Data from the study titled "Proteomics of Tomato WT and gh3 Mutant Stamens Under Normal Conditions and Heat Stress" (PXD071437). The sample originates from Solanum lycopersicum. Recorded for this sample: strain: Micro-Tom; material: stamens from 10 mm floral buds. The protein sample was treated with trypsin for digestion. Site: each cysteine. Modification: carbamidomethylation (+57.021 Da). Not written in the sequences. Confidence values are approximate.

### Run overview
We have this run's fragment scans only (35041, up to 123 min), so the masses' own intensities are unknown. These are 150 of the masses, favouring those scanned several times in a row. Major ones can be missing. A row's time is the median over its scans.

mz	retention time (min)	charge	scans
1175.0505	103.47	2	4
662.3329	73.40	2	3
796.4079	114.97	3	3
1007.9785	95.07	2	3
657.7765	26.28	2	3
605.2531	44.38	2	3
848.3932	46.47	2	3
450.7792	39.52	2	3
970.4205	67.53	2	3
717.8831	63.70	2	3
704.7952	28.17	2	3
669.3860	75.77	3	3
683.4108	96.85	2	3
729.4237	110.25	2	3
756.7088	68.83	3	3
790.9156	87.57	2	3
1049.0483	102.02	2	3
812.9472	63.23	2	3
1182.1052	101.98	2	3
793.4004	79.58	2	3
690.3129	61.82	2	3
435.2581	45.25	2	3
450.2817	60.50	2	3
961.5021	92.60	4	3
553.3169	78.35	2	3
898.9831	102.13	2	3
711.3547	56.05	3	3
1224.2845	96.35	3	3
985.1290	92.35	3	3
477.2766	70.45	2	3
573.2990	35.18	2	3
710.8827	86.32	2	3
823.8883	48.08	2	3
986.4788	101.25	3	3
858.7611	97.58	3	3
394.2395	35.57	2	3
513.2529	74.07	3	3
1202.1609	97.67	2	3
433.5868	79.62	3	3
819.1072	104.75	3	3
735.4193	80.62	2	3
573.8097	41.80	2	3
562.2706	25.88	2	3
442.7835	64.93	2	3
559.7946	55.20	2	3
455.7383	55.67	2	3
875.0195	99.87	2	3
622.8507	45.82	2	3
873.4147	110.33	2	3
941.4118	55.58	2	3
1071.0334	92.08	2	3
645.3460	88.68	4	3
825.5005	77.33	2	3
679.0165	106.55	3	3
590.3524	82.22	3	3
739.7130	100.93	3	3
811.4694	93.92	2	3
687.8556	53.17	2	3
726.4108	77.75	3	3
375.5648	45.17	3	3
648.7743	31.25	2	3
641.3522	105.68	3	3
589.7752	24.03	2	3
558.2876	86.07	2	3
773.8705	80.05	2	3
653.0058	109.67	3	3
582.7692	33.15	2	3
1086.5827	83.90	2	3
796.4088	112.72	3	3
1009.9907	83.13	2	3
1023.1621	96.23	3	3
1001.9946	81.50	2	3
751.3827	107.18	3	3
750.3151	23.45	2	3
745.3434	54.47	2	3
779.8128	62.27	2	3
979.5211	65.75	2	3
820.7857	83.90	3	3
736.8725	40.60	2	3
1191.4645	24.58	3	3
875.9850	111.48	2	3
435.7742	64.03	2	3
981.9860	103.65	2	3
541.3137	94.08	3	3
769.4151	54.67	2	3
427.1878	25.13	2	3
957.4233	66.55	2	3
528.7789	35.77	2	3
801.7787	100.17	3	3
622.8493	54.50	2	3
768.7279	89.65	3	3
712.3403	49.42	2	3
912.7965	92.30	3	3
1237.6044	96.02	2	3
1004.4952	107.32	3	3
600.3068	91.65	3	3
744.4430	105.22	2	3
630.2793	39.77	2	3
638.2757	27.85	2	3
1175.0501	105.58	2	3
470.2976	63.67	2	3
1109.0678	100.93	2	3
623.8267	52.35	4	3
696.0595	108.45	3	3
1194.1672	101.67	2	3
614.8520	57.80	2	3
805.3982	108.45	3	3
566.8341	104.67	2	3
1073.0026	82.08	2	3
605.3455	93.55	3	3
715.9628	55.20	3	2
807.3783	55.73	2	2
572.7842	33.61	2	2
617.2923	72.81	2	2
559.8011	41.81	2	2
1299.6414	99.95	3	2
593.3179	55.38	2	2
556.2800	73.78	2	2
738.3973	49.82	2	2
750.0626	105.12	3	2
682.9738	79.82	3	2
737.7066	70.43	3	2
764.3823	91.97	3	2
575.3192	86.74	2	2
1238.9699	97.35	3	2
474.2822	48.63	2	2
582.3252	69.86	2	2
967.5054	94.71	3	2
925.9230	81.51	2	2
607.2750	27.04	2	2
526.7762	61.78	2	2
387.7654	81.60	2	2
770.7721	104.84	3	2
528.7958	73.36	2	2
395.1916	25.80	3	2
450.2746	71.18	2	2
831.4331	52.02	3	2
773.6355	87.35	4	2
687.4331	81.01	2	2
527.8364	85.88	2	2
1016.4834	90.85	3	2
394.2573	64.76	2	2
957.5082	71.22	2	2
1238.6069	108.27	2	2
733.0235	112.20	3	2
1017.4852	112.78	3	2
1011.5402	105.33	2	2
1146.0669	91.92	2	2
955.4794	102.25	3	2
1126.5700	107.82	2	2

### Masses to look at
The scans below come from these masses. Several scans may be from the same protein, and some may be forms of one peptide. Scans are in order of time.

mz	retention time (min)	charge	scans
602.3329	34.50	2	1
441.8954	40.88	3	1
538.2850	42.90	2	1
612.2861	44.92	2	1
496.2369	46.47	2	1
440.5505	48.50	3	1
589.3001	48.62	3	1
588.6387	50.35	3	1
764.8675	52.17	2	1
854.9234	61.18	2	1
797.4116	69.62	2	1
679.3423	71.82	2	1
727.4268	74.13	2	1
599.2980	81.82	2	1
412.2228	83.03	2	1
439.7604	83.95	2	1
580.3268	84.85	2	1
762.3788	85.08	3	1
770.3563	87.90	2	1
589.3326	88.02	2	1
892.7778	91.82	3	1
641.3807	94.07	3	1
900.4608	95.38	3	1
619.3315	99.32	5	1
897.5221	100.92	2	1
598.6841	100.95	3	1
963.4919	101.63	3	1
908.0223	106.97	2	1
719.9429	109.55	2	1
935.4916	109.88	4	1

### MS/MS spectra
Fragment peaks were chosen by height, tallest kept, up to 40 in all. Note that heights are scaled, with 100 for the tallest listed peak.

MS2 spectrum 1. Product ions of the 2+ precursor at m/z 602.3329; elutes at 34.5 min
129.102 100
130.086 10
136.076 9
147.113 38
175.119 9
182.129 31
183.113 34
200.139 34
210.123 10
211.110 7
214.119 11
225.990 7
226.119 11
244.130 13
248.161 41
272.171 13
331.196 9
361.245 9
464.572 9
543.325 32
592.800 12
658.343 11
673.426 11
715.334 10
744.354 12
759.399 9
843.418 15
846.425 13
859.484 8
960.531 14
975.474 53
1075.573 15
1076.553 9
Peptide call: KDTGEVNVLTK
Confidence: firm
Alternatives: -
From: Signal peptidase complex catalytic subunit SEC11 (LOC101262891, A0A3Q7J2E5)
Fragment annotation: 129.102 (y1-H2O); 248.161 (y2); 147.113 (y1); 1075.573 (y10); 843.418 (b8); 960.531 (y9); 244.130 (b2); 744.354 (b7); 673.426 (y6); 226.119 (b2-H2O); 130.086 (y1-NH3); 361.245 (y3); 859.484 (y8)

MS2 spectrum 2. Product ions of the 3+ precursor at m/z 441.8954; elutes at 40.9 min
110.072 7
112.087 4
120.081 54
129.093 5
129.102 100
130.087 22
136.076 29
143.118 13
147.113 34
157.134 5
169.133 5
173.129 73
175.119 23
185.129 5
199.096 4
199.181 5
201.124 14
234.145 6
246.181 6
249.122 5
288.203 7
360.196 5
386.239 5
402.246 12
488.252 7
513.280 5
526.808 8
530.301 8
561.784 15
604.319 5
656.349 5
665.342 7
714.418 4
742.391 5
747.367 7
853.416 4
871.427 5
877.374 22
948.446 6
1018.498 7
Peptide call: unassigned

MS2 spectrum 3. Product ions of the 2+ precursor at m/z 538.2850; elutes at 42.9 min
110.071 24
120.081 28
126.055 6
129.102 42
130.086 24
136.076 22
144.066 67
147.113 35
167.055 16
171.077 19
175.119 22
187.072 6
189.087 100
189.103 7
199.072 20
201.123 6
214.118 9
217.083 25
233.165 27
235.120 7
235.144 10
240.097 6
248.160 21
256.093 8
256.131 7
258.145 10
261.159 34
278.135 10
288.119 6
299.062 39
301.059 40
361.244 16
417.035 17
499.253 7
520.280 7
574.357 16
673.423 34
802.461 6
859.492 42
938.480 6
Compared with scan 1, this peptide measures about 128.10 Da lighter. Shared peaks include scan 1's y1, y2, y3, y6 and y8.
Peptide call: DTGEVNVLTK
Confidence: firm
Alternatives: -
From: Signal peptidase complex catalytic subunit SEC11 (LOC101262891, A0A3Q7J2E5)
Fragment annotation: 189.087 (a2); 859.492 (y8); 129.102 (y1-H2O); 147.113 (y1); 673.423 (y6); 217.083 (b2); 130.086 (y1-NH3); 248.160 (y2); 199.072 (b2-H2O); 574.357 (y5); 361.244 (y3); 214.118 (int(VN)); 256.093 (b3-H2O); 187.072 (int(GE)); 288.119 (int(TGE)); 802.461 (y7)

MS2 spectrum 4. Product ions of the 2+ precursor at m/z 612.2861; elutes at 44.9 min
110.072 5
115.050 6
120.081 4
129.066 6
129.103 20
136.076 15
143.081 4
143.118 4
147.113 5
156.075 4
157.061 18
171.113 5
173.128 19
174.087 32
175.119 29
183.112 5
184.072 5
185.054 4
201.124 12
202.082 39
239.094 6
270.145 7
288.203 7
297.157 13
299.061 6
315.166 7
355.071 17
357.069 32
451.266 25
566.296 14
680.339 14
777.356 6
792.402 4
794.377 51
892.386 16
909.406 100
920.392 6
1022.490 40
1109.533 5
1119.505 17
Peptide call: NSLDNNDYLR
Confidence: firm
Alternatives: -
From: non-reducing end alpha-L-arabinofuranosidase (A0A3Q7ILE8)
Fragment annotation: 909.406 (y7); 794.377 (y6); 1022.490 (y8); 202.082 (b2); 174.087 (a2); 175.119 (y1); 451.266 (y3); 173.128 (int(SL-CO)); 892.386 (y7-NH3); 136.076 (immonium Y); 680.339 (y5); 566.296 (y4); 297.157 (b3-H2O); 201.124 (int(SL)); 315.166 (b3); 288.203 (y2); 777.356 (y6-NH3); 183.112 (int(SL-H2O)); 184.072 (b2-H2O); 1109.533 (y9); 185.054 (b2-NH3)

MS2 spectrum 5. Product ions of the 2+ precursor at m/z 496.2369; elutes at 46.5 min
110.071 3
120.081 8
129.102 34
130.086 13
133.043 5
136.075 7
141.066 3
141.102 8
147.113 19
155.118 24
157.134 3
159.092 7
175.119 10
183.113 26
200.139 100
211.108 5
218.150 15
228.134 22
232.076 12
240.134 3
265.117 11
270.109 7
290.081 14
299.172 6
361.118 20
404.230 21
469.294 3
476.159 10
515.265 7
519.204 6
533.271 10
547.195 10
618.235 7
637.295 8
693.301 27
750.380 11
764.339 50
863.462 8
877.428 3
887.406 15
Peptide call: NLACEWAK
Confidence: firm
Alternatives: -
From: Uncharacterized protein (A0A3Q7GC79)
Fragment annotation: 200.139 (a2); 764.339 (y6); 129.102 (y1-H2O); 693.301 (y5); 228.134 (b2); 404.230 (y3); 361.118 (int(ACE)); 147.113 (y1); 218.150 (y2); 290.081 (int(CE)); 130.086 (y1-NH3); 232.076 (int(AC)); 547.195 (int(ACEW)); 476.159 (int(CEW)); 533.271 (y4); 159.092 (immonium W); 515.265 (y4-H2O); 299.172 (b3); 211.108 (b2-NH3); 133.043 (immonium C(cam)); 877.428 (y7)

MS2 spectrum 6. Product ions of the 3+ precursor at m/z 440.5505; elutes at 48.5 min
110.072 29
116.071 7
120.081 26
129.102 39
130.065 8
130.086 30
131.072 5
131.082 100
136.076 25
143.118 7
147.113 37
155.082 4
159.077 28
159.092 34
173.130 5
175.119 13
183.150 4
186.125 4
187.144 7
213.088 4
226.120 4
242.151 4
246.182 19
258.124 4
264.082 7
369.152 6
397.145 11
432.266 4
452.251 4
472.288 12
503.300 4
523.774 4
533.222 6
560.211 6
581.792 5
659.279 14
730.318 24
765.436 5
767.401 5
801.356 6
Peptide call: SADSGHYVAWVK
Confidence: firm
Alternatives: -
From: Ubiquitin carboxyl-terminal hydrolase (LOC101251658, A0A3Q7JA27)
Fragment annotation: 131.082 (a2); 129.102 (y1-H2O); 147.113 (y1); 159.092 (immonium W); 130.086 (y1-NH3); 110.072 (immonium H); 159.077 (b2); 136.076 (immonium Y); 246.182 (y2); 397.145 (int(DSGH)); 765.436 (y6); 258.124 (int(AW)); 503.300 (y4); 523.774 (y9^2+); 432.266 (y3)

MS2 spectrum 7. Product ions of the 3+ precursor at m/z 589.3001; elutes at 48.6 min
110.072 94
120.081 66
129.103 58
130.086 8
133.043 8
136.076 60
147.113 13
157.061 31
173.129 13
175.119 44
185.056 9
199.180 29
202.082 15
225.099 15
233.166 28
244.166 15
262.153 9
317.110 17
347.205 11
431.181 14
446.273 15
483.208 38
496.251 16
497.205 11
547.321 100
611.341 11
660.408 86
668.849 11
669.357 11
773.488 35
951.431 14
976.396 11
Peptide call: SNDLDHSSHLLTVATR
Confidence: firm
Alternatives: -
From: Ubiquitin carboxyl-terminal hydrolase (LOC101251658, A0A3Q7JA27)
Fragment annotation: 547.321 (y5); 110.072 (immonium H); 660.408 (y6); 175.119 (y1); 773.488 (y7); 317.110 (b3); 446.273 (y4); 225.099 (int(HS)); 202.082 (b2); 497.205 (b9^2+); 668.849 (y12^2+); 347.205 (y3); 611.341 (y11^2+); 185.056 (b2-NH3)

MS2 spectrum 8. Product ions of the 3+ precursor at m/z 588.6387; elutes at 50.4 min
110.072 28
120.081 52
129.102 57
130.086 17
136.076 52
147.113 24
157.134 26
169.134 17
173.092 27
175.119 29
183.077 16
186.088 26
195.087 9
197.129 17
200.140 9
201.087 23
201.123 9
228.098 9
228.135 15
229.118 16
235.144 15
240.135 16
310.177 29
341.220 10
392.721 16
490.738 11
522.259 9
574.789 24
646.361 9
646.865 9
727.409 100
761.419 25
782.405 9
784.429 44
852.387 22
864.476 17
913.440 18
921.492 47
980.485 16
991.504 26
Peptide call: EAANSGSLIGHPVENIR
Confidence: good
Alternatives: -
From: Elongation factor G, mitochondrial (A0A3Q7EKR8)
Fragment annotation: 727.409 (y6); 921.492 (y8); 175.119 (y1); 110.072 (immonium H); 173.092 (a2); 201.087 (b2); 864.476 (y7); 183.077 (b2-H2O); 646.865 (y12^2+ iso1); 646.361 (y12^2+)

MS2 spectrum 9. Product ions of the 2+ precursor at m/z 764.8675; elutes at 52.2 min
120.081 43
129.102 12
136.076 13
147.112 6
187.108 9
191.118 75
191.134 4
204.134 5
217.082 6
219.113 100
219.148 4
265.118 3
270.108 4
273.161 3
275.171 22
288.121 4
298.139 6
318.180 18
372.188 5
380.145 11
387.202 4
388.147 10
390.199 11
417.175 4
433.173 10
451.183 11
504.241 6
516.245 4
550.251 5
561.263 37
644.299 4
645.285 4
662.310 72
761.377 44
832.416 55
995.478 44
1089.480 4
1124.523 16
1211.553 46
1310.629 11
Peptide call: AFVSEYAVTGNDAGK
Confidence: firm
Alternatives: -
From: non-reducing end alpha-L-arabinofuranosidase (A0A3Q7ILE8)
Fragment annotation: 219.113 (b2); 191.118 (a2); 662.310 (y7); 832.416 (y9); 1211.553 (y12); 995.478 (y10); 761.377 (y8); 120.081 (immonium F); 561.263 (y6); 275.171 (y3); 318.180 (b3); 1124.523 (y11); 136.076 (immonium Y); 129.102 (y1-H2O); 451.183 (int(SEYA)); 380.145 (int(SEY)); 390.199 (y4); 1310.629 (y13); 388.147 (int(TGND)); 187.108 (y2-NH3); 504.241 (y5); 217.082 (int(SE)); 147.112 (y1); 204.134 (y2); 372.188 (y4-H2O); 387.202 (b4-H2O); 644.299 (y7-H2O); 516.245 (b5-H2O); 645.285 (y7-NH3)

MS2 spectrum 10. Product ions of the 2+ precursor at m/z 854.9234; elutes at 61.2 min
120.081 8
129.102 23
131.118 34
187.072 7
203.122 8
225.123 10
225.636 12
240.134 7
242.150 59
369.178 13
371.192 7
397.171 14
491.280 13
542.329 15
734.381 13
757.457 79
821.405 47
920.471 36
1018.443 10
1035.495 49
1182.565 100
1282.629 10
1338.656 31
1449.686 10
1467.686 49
Peptide call: IQEGVFDVSNESSGIK
Confidence: firm
Alternatives: -
From: Uncharacterized protein (A0A3Q7FZW8)
Fragment annotation: 1182.565 (y11); 242.150 (b2); 1467.686 (y14); 1035.495 (y10); 821.405 (y8); 920.471 (y9); 1338.656 (y13); 129.102 (y1-H2O); 491.280 (y5); 225.123 (b2-NH3); 1449.686 (y14-H2O); 120.081 (immonium F); 187.072 (int(EG)); 371.192 (b3)

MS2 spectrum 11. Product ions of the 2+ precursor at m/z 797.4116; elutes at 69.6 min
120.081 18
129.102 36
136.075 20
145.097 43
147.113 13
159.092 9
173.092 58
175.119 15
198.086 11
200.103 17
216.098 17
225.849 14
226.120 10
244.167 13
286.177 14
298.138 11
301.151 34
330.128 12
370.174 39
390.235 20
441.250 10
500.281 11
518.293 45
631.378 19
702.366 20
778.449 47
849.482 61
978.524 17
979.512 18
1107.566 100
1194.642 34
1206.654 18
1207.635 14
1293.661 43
Peptide call: TAQSVEEAFIQTAAK
Confidence: firm
Alternatives: -
From: Uncharacterized protein (A0A3Q7FZW8)
Fragment annotation: 1107.566 (y10); 849.482 (y8); 173.092 (b2); 778.449 (y7); 518.293 (y5); 145.097 (a2); 1293.661 (y12); 370.174 (b4-H2O); 129.102 (y1-H2O); 301.151 (b3); 390.235 (y4); 702.366 (y13-H2O^2+); 631.378 (y6); 120.081 (immonium F); 200.103 (int(AQ)); 216.098 (int(QS)); 978.524 (y9); 147.113 (y1); 330.128 (int(EEA)); 198.086 (int(QS-H2O)); 500.281 (y5-H2O)

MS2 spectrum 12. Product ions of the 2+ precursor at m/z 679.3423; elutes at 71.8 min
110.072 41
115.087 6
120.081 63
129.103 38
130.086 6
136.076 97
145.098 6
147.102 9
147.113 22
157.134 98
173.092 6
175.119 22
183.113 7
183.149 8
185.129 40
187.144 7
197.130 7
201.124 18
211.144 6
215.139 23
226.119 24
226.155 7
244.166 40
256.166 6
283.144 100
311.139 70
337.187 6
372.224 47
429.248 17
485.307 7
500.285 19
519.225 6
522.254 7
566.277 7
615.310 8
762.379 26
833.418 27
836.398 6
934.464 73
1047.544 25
Peptide call: YFITAFDAGQPK
Confidence: firm
Alternatives: -
From: ERAD-associated E3 ubiquitin-protein ligase component HRD3A (LOC101243872, A0A3Q7GIY8)
Fragment annotation: 283.144 (a2); 136.076 (immonium Y); 934.464 (y9); 311.139 (b2); 120.081 (immonium F); 372.224 (y3); 244.166 (y2); 129.103 (y1-H2O); 833.418 (y8); 762.379 (y7); 1047.544 (y10); 226.119 (int(QP)); 215.139 (int(IT)); 147.113 (y1); 500.285 (y5); 429.248 (y4); 615.310 (y6); 197.130 (int(IT-H2O)); 226.155 (y2-H2O); 187.144 (int(IT-CO)); 145.098 (int(TA-CO)); 173.092 (int(TA)); 130.086 (y1-NH3)

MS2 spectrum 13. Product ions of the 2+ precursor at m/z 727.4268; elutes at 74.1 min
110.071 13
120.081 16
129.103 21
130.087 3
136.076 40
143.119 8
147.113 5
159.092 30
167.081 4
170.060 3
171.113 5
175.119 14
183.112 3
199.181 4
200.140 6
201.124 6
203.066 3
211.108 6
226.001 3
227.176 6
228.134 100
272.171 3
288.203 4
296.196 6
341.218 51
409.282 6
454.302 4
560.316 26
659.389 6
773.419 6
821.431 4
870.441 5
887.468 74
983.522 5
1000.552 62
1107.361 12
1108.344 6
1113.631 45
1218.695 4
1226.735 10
Peptide call: LNILINNVGTNIR
Confidence: firm
Alternatives: -
From: Uncharacterized protein (A0A3Q7GC79)
Fragment annotation: 228.134 (b2); 887.468 (y8); 1000.552 (y9); 341.218 (b3); 1113.631 (y10); 560.316 (y5); 175.119 (y1); 227.176 (int(IL)); 773.419 (y7); 200.140 (a2); 659.389 (y6); 211.108 (b2-NH3); 983.522 (y9-NH3); 870.441 (y8-NH3); 454.302 (b4); 199.181 (int(IL-CO)); 288.203 (y2)

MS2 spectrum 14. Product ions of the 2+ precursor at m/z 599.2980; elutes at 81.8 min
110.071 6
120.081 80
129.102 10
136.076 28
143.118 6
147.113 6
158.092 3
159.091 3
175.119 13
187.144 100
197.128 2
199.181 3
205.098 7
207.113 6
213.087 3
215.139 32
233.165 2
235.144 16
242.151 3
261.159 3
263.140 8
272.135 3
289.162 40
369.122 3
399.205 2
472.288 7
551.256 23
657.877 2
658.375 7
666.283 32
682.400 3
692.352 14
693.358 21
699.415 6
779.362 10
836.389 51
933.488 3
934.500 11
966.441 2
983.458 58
Peptide call: TLFGIDFDNR
Confidence: firm
Alternatives: -
From: Ubiquitin carboxyl-terminal hydrolase (LOC101251658, A0A3Q7JA27)
Fragment annotation: 187.144 (a2); 120.081 (immonium F); 983.458 (y8); 836.389 (y7); 289.162 (y2); 215.139 (b2); 666.283 (y5); 551.256 (y4); 175.119 (y1); 779.362 (y6); 205.098 (int(FG)); 261.159 (int(LF)); 158.092 (y1-NH3); 272.135 (y2-NH3); 197.128 (b2-H2O); 233.165 (int(LF-CO))

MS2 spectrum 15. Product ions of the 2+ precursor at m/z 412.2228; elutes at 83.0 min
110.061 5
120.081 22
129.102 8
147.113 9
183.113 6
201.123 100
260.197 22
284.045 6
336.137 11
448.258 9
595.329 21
Peptide call: DLFGMLK
Confidence: good
Alternatives: -
From: non-reducing end alpha-L-arabinofuranosidase (A0A3Q7ILE8)
Fragment annotation: 201.123 (a2); 260.197 (y2); 120.081 (immonium F); 595.329 (y5); 336.137 (int(FGM)); 448.258 (y4); 147.113 (y1); 129.102 (y1-H2O)

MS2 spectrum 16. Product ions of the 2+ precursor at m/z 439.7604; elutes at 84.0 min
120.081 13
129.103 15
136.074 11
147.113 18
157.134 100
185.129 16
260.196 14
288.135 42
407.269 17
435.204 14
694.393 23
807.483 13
Peptide call: ALTWFLK
Confidence: firm
Alternatives: -
From: ERAD-associated E3 ubiquitin-protein ligase component HRD3A (LOC101243872, A0A3Q7GIY8)
Fragment annotation: 157.134 (a2); 288.135 (int(TW)); 694.393 (y5); 147.113 (y1); 407.269 (y3); 185.129 (b2); 129.103 (y1-H2O); 260.196 (y2); 435.204 (int(TWF)); 807.483 (y6); 120.081 (immonium F)

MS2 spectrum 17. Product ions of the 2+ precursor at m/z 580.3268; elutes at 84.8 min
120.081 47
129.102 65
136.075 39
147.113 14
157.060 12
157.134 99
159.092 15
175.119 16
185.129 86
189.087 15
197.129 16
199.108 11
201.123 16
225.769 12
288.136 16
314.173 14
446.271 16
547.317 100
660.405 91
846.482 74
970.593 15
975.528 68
Peptide call: ALEWLTLASR
Confidence: firm
Alternatives: -
From: ERAD-associated E3 ubiquitin-protein ligase component HRD3A (LOC101243872, A0A3Q7GIY8)
Fragment annotation: 547.317 (y5); 157.134 (a2); 660.405 (y6); 185.129 (b2); 846.482 (y7); 975.528 (y8); 446.271 (y4); 175.119 (y1); 159.092 (immonium W); 314.173 (b3)

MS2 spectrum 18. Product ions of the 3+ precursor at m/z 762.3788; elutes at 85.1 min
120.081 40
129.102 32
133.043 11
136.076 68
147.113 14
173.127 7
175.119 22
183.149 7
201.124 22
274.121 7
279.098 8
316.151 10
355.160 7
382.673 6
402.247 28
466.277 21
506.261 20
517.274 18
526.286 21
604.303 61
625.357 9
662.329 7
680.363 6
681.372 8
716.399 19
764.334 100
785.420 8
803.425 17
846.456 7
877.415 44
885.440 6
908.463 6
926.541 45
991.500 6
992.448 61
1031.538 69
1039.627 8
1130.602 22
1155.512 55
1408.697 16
Peptide call: KVDYPLSLDVYDLCSDNLR
Confidence: firm
Alternatives: -
From: Ubiquitin carboxyl-terminal hydrolase (LOC101251658, A0A3Q7JA27)
Fragment annotation: 764.334 (y6); 1031.538 (b9); 136.076 (immonium Y); 604.303 (y5); 992.448 (y8); 1155.512 (y9); 877.415 (y7); 402.247 (y3); 175.119 (y1); 201.124 (int(LS)); 1130.602 (b10); 526.286 (int(PLSLD)); 506.261 (b4); 716.399 (b6); 517.274 (y4); 803.425 (b7); 1408.697 (b12); 133.043 (immonium C(cam)); 316.151 (int(SLD)); 625.357 (int(PLSLDV)); 785.420 (b7-H2O); 279.098 (int(DY)); 173.127 (int(LS-CO)); 274.121 (int(LC)); 382.673 (y6^2+)

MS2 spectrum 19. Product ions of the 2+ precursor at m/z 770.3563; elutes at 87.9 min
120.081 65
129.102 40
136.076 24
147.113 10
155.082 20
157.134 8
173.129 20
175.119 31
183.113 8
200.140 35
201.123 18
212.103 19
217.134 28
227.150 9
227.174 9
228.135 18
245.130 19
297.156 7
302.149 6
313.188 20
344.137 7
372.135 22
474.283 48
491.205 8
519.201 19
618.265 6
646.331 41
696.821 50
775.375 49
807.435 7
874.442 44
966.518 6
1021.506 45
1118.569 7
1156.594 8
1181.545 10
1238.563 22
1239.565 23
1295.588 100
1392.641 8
Peptide call: FPGGCFVEGDWLR
Confidence: firm
Alternatives: -
From: non-reducing end alpha-L-arabinofuranosidase (A0A3Q7ILE8)
Fragment annotation: 1295.588 (y11); 120.081 (immonium F); 696.821 (y12^2+); 775.375 (y6); 474.283 (y3); 1021.506 (y8); 874.442 (y7); 646.331 (y5); 175.119 (y1); 217.134 (a2); 1239.565 (y10 iso1); 372.135 (int(PGGC)); 1238.563 (y10); 155.082 (int(PG)); 245.130 (b2); 212.103 (int(PGG)); 519.201 (b5); 1181.545 (y9); 1392.641 (y12); 491.205 (a5); 302.149 (b3)

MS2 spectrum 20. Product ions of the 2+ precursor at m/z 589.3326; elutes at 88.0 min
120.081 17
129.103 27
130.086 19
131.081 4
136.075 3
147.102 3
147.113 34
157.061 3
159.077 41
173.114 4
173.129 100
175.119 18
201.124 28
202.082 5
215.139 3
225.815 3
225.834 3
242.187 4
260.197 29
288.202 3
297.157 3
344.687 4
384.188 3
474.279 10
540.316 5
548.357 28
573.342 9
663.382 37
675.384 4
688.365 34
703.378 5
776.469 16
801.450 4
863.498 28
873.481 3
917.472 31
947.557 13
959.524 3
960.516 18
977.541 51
Peptide call: SLNSIDFLLR
Confidence: firm
Alternatives: -
From: non-reducing end alpha-L-arabinofuranosidase (A0A3Q7ILE8)
Fragment annotation: 173.129 (a2); 977.541 (y8); 663.382 (y5); 863.498 (y7); 548.357 (y4); 201.124 (b2); 960.516 (y8-NH3); 175.119 (y1); 120.081 (immonium F); 776.469 (y6); 202.082 (int(NS)); 959.524 (y8-H2O); 297.157 (b3-H2O); 288.202 (y2); 384.188 (b4-H2O)

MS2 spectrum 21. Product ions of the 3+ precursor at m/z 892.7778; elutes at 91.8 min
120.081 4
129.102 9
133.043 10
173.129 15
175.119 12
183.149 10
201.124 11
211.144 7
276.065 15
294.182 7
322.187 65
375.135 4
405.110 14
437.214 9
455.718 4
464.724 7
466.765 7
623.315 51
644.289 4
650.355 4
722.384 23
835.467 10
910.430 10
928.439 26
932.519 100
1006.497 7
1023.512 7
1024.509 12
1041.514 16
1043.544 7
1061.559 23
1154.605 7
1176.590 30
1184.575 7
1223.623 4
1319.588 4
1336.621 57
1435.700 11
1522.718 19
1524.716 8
Peptide call: EAADKELNGILSVCDEPLVSVDFR
Confidence: firm
Alternatives: -
From: Glyceraldehyde-3-phosphate dehydrogenase (LOC101266713, A0A3Q7FWE8)
Fragment annotation: 932.519 (y8); 322.187 (y2); 1336.621 (y11); 623.315 (y5); 1176.590 (y10); 928.439 (b9); 722.384 (y6); 1061.559 (y9); 1522.718 (y13); 1041.514 (b10); 173.129 (int(LS-CO)); 276.065 (int(CD)); 405.110 (int(CDE)); 175.119 (y1); 201.124 (int(LS)); 1435.700 (y12); 133.043 (immonium C(cam)); 835.467 (y7); 910.430 (b9-H2O); 183.149 (int(PL-CO)); 437.214 (y3); 1043.544 (y9-H2O); 1154.605 (b11); 211.144 (int(PL)); 464.724 (b9^2+); 1023.512 (b10-H2O); 466.765 (y8^2+); 644.289 (b6); 1319.588 (y11-NH3); 375.135 (int(VCD)); 1223.623 (b12-H2O); 455.718 (b9-H2O^2+); 120.081 (immonium F)

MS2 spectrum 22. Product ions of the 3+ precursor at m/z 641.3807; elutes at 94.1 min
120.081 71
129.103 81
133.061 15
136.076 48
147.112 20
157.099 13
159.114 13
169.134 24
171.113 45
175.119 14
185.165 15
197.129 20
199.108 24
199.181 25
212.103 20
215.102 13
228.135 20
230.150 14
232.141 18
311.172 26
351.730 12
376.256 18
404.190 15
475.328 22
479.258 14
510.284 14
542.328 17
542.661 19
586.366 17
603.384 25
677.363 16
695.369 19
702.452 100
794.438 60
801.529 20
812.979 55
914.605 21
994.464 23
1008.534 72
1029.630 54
Peptide call: VPTPNVSVVDLVVQVTKK
Confidence: firm
Alternatives: -
From: Glyceraldehyde-3-phosphate dehydrogenase (LOC101266713, A0A3Q7FWE8)
Fragment annotation: 702.452 (y6); 129.103 (y1-H2O); 1008.534 (b10); 794.438 (b8); 812.979 (y15^2+); 1029.630 (y9); 171.113 (int(PT-CO)); 311.172 (int(PNV)); 603.384 (y5); 169.134 (a2); 199.108 (int(PT)); 475.328 (y4); 914.605 (y8); 801.529 (y7); 197.129 (b2); 228.135 (int(VQ)); 212.103 (int(PN)); 147.112 (y1); 542.661 (y15^3+ iso1); 695.369 (b7); 376.256 (y3); 542.328 (y15^3+); 586.366 (y5-NH3); 677.363 (b7-H2O); 230.150 (int(TK)); 215.102 (int(VD)); 351.730 (y6^2+)

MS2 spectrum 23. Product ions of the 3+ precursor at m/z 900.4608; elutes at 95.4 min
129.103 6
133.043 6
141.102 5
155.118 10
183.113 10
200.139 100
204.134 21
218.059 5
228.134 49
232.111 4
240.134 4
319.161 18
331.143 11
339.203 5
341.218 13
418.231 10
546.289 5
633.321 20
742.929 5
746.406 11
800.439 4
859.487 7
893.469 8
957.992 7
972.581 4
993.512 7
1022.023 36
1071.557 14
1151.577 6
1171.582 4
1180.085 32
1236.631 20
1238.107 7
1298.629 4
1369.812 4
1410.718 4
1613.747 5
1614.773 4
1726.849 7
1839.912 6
Peptide call: NILGCVGAEADDDRIQLLLSQVDGK
Confidence: firm
Alternatives: -
From: Poly [ADP-ribose] polymerase (A0A3Q7E9G4)
Fragment annotation: 200.139 (a2); 228.134 (b2); 1022.023 (y19^2+); 1180.085 (y22^2+); 204.134 (y2); 633.321 (y6); 1236.631 (y23^2+); 319.161 (y3); 1071.557 (y20^2+); 341.218 (b3); 746.406 (y7); 331.143 (int(LGC)); 418.231 (y4); 893.469 (y16^2+); 993.512 (y18^2+); 859.487 (y8); 957.992 (y17^2+); 1151.577 (y21^2+); 129.103 (y1-H2O); 133.043 (immonium C(cam)); 218.059 (int(GC)); 546.289 (y5); 742.929 (y13^2+); 1171.582 (y22-NH3^2+); 800.439 (y14^2+); 1369.812 (y12); 972.581 (y9)

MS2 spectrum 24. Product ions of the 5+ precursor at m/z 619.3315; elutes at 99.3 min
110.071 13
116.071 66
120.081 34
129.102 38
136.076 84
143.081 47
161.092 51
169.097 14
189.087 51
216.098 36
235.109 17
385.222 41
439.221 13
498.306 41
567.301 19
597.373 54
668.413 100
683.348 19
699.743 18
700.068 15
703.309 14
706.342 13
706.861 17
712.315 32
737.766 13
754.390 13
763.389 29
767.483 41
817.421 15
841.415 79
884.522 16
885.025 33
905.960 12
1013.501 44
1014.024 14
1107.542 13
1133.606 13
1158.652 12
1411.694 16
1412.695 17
Peptide call: STSQEGVLPEKEHQLTGIYDLVAVLTHK
Confidence: good
Alternatives: -
From: Ubiquitin carboxyl-terminal hydrolase (LOC101251658, A0A3Q7JA27)
Fragment annotation: 668.413 (y6); 136.076 (immonium Y); 597.373 (y5); 189.087 (b2); 161.092 (a2); 498.306 (y4); 767.483 (y7); 385.222 (y3); 129.102 (y1-H2O); 110.071 (immonium H); 1158.652 (y10)

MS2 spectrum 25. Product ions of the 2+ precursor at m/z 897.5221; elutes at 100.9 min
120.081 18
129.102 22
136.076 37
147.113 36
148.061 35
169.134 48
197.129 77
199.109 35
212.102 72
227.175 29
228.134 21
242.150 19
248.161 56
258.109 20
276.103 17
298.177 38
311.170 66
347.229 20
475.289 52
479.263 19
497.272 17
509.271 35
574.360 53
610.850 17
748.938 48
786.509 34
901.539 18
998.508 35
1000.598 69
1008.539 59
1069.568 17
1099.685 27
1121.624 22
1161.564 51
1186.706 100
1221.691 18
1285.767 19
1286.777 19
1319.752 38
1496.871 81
Against scan 22, this peptide measures about 128.09 Da lighter. The peaks in common include that scan's b2, b10 and y1. Shifted by that mass: that scan's y3 to 248.161 (y2 here), y4 to 347.229 (y3 here), y5 to 475.289 (y4 here), y6 to 574.360 (y5 here), y8 to 786.509 (y7 here).
Peptide call: VPTPNVSVVDLVVQVTK
Confidence: firm
Alternatives: -
From: Glyceraldehyde-3-phosphate dehydrogenase (LOC101266713, A0A3Q7FWE8)
Fragment annotation: 1186.706 (y11); 1496.871 (y14); 197.129 (b2); 212.102 (int(PN)); 1000.598 (y9); 311.170 (int(PNV)); 1008.539 (b10); 248.161 (y2); 574.360 (y5); 475.289 (y4); 169.134 (a2); 748.938 (y14^2+); 298.177 (b3); 1319.752 (b13); 147.113 (y1); 199.109 (int(PT)); 509.271 (b5); 786.509 (y7); 1099.685 (y10); 129.102 (y1-H2O); 1121.624 (b11); 228.134 (int(VQ)); 347.229 (y3); 1286.777 (y12 iso1); 1285.767 (y12); 901.539 (y8); 497.272 (int(PNVSV))

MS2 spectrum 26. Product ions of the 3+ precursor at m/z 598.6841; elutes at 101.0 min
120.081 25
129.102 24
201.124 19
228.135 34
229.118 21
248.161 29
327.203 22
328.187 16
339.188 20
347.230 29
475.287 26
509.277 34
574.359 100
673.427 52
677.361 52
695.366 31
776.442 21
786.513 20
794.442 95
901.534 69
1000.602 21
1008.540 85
The same neutral mass as scan 25, at another charge and at about the same time. Recurring here: that scan's b10, y2, y3, y4, y5, y7, y8 and y9.
Peptide call: VPTPNVSVVDLVVQVTK
Confidence: firm
Alternatives: -
From: Glyceraldehyde-3-phosphate dehydrogenase (LOC101266713, A0A3Q7FWE8)
Fragment annotation: 574.359 (y5); 794.442 (b8); 1008.540 (b10); 901.534 (y8); 673.427 (y6); 677.361 (b7-H2O); 228.135 (int(VQ)); 509.277 (b5); 695.366 (b7); 248.161 (y2); 347.230 (y3); 475.287 (y4); 129.102 (y1-H2O); 327.203 (int(VVQ)); 776.442 (b8-H2O); 229.118 (int(DL)); 1000.602 (y9); 786.513 (y7); 201.124 (int(VT)); 328.187 (int(VDL))

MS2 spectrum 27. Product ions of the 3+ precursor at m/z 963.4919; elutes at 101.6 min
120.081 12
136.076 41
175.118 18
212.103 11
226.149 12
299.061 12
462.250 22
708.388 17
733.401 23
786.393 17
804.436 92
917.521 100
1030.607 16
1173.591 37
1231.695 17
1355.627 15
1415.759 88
Peptide call: ESNGATLLSSSLQANPSNSLIASAITWR
Confidence: good
Alternatives: -
From: non-reducing end alpha-L-arabinofuranosidase (A0A3Q7ILE8)
Fragment annotation: 917.521 (y8); 804.436 (y7); 1415.759 (y13); 733.401 (y6); 462.250 (y3); 175.118 (y1); 1231.695 (y11); 708.388 (y13^2+); 786.393 (b8); 1030.607 (y9); 212.103 (int(NP))

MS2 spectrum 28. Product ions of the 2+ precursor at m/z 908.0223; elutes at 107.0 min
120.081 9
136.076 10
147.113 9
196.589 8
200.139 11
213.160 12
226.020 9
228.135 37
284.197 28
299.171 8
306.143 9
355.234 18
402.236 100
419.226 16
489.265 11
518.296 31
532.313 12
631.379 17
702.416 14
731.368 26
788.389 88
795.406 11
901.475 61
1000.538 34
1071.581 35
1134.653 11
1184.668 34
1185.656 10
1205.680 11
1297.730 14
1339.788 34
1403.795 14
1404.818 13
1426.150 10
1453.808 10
Peptide call: VIAAYLLAVLGGNASPSAK
Confidence: firm
Alternatives: -
From: Poly [ADP-ribose] polymerase (A0A3Q7E9G4)
Fragment annotation: 402.236 (y4); 788.389 (y9); 901.475 (y10); 228.135 (int(LGG)); 1071.581 (y12); 1000.538 (y11); 1184.668 (y13); 518.296 (b5); 284.197 (b3); 731.368 (y8); 355.234 (b4); 631.379 (b6); 419.226 (int(IAAY)); 213.160 (b2); 200.139 (y2-H2O); 489.265 (y5); 136.076 (immonium Y); 306.143 (int(AAY)); 147.113 (y1)

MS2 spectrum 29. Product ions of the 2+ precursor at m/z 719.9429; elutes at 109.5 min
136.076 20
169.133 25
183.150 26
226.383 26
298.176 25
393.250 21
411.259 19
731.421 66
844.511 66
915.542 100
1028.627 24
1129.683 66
Peptide call: LPVTLALGSLWIR
Confidence: good
Alternatives: -
From: ERAD-associated E3 ubiquitin-protein ligase component HRD3A (LOC101243872, A0A3Q7GIY8)
Fragment annotation: 915.542 (y8); 1129.683 (y10); 844.511 (y7); 731.421 (y6); 183.150 (a2); 298.176 (int(PVT)); 1028.627 (y9); 393.250 (b4-H2O); 411.259 (b4)

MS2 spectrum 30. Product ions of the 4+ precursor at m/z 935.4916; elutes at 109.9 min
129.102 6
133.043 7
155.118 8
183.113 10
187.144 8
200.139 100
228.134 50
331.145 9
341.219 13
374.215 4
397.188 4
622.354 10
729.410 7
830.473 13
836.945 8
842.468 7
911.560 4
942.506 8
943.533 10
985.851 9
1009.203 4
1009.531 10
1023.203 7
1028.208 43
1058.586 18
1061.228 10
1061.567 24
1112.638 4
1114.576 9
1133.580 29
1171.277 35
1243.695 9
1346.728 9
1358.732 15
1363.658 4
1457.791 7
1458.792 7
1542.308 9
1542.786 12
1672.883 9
Compared with scan 23, this peptide measures about 1039.58 Da heavier. The peaks in common include that scan's b2 and b3. Moved by the same mass: that scan's y2 to 1243.695 (y12 here), y3 to 1358.732 (y13 here), y4 to 1457.791 (y14 here), y6 to 1672.883 (y16 here).
Peptide call: NILGCVGAEADDDRIQLLLSQVDGKDITELIAAGR
Confidence: good
Alternatives: -
From: Poly [ADP-ribose] polymerase (A0A3Q7E9G4)
Fragment annotation: 200.139 (a2); 228.134 (b2); 1028.208 (y29^3+); 1171.277 (y33^3+); 1133.580 (y32^3+); 1061.567 (y30^3+ iso1); 1058.586 (y10); 1358.732 (y13); 830.473 (y8); 341.219 (b3); 622.354 (y12^2+); 1009.531 (y28^3+ iso1); 1061.228 (y30^3+); 1243.695 (y12); 1114.576 (y31^3+); 331.145 (int(LGC)); 1672.883 (y16); 942.506 (y26^3+); 836.945 (y16^2+); 729.410 (y14^2+); 1458.792 (y14 iso1); 133.043 (immonium C(cam)); 1457.791 (y14); 374.215 (y4); 1009.203 (y28^3+)

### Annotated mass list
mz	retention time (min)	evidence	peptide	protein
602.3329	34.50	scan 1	KDTGEVNVLTK	Signal peptidase complex catalytic subunit SEC11 (A0A3Q7J2E5)
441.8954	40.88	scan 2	unassigned	-
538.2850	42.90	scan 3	DTGEVNVLTK	Signal peptidase complex catalytic subunit SEC11 (A0A3Q7J2E5)
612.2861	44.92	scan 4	NSLDNNDYLR	non-reducing end alpha-L-arabinofuranosidase (A0A3Q7ILE8)
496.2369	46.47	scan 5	NLACEWAK	Uncharacterized protein (A0A3Q7GC79)
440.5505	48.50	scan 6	SADSGHYVAWVK	Ubiquitin carboxyl-terminal hydrolase (A0A3Q7JA27)
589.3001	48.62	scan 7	SNDLDHSSHLLTVATR	Ubiquitin carboxyl-terminal hydrolase (A0A3Q7JA27)
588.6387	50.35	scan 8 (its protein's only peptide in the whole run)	EAANSGSLIGHPVENIR	Elongation factor G, mitochondrial (A0A3Q7EKR8) (rests on one peptide)
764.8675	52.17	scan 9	AFVSEYAVTGNDAGK	non-reducing end alpha-L-arabinofuranosidase (A0A3Q7ILE8)
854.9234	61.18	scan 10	IQEGVFDVSNESSGIK	Uncharacterized protein (A0A3Q7FZW8)
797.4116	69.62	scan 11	TAQSVEEAFIQTAAK	Uncharacterized protein (A0A3Q7FZW8)
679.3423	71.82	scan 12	YFITAFDAGQPK	ERAD-associated E3 ubiquitin-protein ligase component HRD3A (A0A3Q7GIY8)
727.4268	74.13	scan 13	LNILINNVGTNIR	Uncharacterized protein (A0A3Q7GC79)
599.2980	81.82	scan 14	TLFGIDFDNR	Ubiquitin carboxyl-terminal hydrolase (A0A3Q7JA27)
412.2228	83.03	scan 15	DLFGMLK	non-reducing end alpha-L-arabinofuranosidase (A0A3Q7ILE8)
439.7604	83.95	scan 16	ALTWFLK	ERAD-associated E3 ubiquitin-protein ligase component HRD3A (A0A3Q7GIY8)
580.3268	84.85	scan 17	ALEWLTLASR	ERAD-associated E3 ubiquitin-protein ligase component HRD3A (A0A3Q7GIY8)
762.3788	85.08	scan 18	KVDYPLSLDVYDLCSDNLR	Ubiquitin carboxyl-terminal hydrolase (A0A3Q7JA27)
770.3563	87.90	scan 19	FPGGCFVEGDWLR	non-reducing end alpha-L-arabinofuranosidase (A0A3Q7ILE8)
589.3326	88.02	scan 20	SLNSIDFLLR	non-reducing end alpha-L-arabinofuranosidase (A0A3Q7ILE8)
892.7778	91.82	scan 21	EAADKELNGILSVCDEPLVSVDFR	Glyceraldehyde-3-phosphate dehydrogenase (A0A3Q7FWE8)
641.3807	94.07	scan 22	VPTPNVSVVDLVVQVTKK	Glyceraldehyde-3-phosphate dehydrogenase (A0A3Q7FWE8)
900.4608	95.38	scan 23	NILGCVGAEADDDRIQLLLSQVDGK	Poly [ADP-ribose] polymerase (A0A3Q7E9G4)
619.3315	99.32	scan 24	STSQEGVLPEKEHQLTGIYDLVAVLTHK	Ubiquitin carboxyl-terminal hydrolase (A0A3Q7JA27)
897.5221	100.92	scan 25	VPTPNVSVVDLVVQVTK	Glyceraldehyde-3-phosphate dehydrogenase (A0A3Q7FWE8)
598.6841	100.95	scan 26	VPTPNVSVVDLVVQVTK	Glyceraldehyde-3-phosphate dehydrogenase (A0A3Q7FWE8)
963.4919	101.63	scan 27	ESNGATLLSSSLQANPSNSLIASAITWR	non-reducing end alpha-L-arabinofuranosidase (A0A3Q7ILE8)
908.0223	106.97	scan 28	VIAAYLLAVLGGNASPSAK	Poly [ADP-ribose] polymerase (A0A3Q7E9G4)
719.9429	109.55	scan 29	LPVTLALGSLWIR	ERAD-associated E3 ubiquitin-protein ligase component HRD3A (A0A3Q7GIY8)
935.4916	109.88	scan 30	NILGCVGAEADDDRIQLLLSQVDGKDITELIAAGR	Poly [ADP-ribose] polymerase (A0A3Q7E9G4)

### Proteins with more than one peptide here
- Scans 1 and 3: 2 peptides of Signal peptidase complex catalytic subunit SEC11 (LOC101262891, A0A3Q7J2E5). These scans cover residues 105-115 of its 180 residues.
- Scans 4, 9, 15, 19, 20 and 27: 6 peptides of non-reducing end alpha-L-arabinofuranosidase (A0A3Q7ILE8). These scans cover residues 258-264, 273-285, 469-483, 549-586 and 661-670 of its 687 residues.
- Scans 5 and 13: 2 peptides of Uncharacterized protein (A0A3Q7GC79). These scans cover residues 102-114 and 186-193 of its 275 residues.
- Scans 6, 7, 14, 18 and 24: 5 peptides of Ubiquitin carboxyl-terminal hydrolase (LOC101251658, A0A3Q7JA27). These scans cover residues 141-156, 227-236, 326-344, 396-423 and 426-437 of its 483 residues.
- Scans 10 and 11: 2 peptides of Uncharacterized protein (A0A3Q7FZW8). These scans cover residues 103-117 and 122-137 of its 162 residues.
- Scans 12, 16, 17 and 29: 4 peptides of ERAD-associated E3 ubiquitin-protein ligase component HRD3A (LOC101243872, A0A3Q7GIY8). These scans cover residues 271-277, 307-316, 382-393 and 583-595 of its 676 residues.
- Scans 21, 22, 25 and 26: 3 peptides of Glyceraldehyde-3-phosphate dehydrogenase (LOC101266713, A0A3Q7FWE8). These scans cover residues 298-315 and 327-350 of its 399 residues.
- Scans 23, 28 and 30: 3 peptides of Poly [ADP-ribose] polymerase (A0A3Q7E9G4). These scans cover residues 885-903 and 907-941 of its 1174 residues.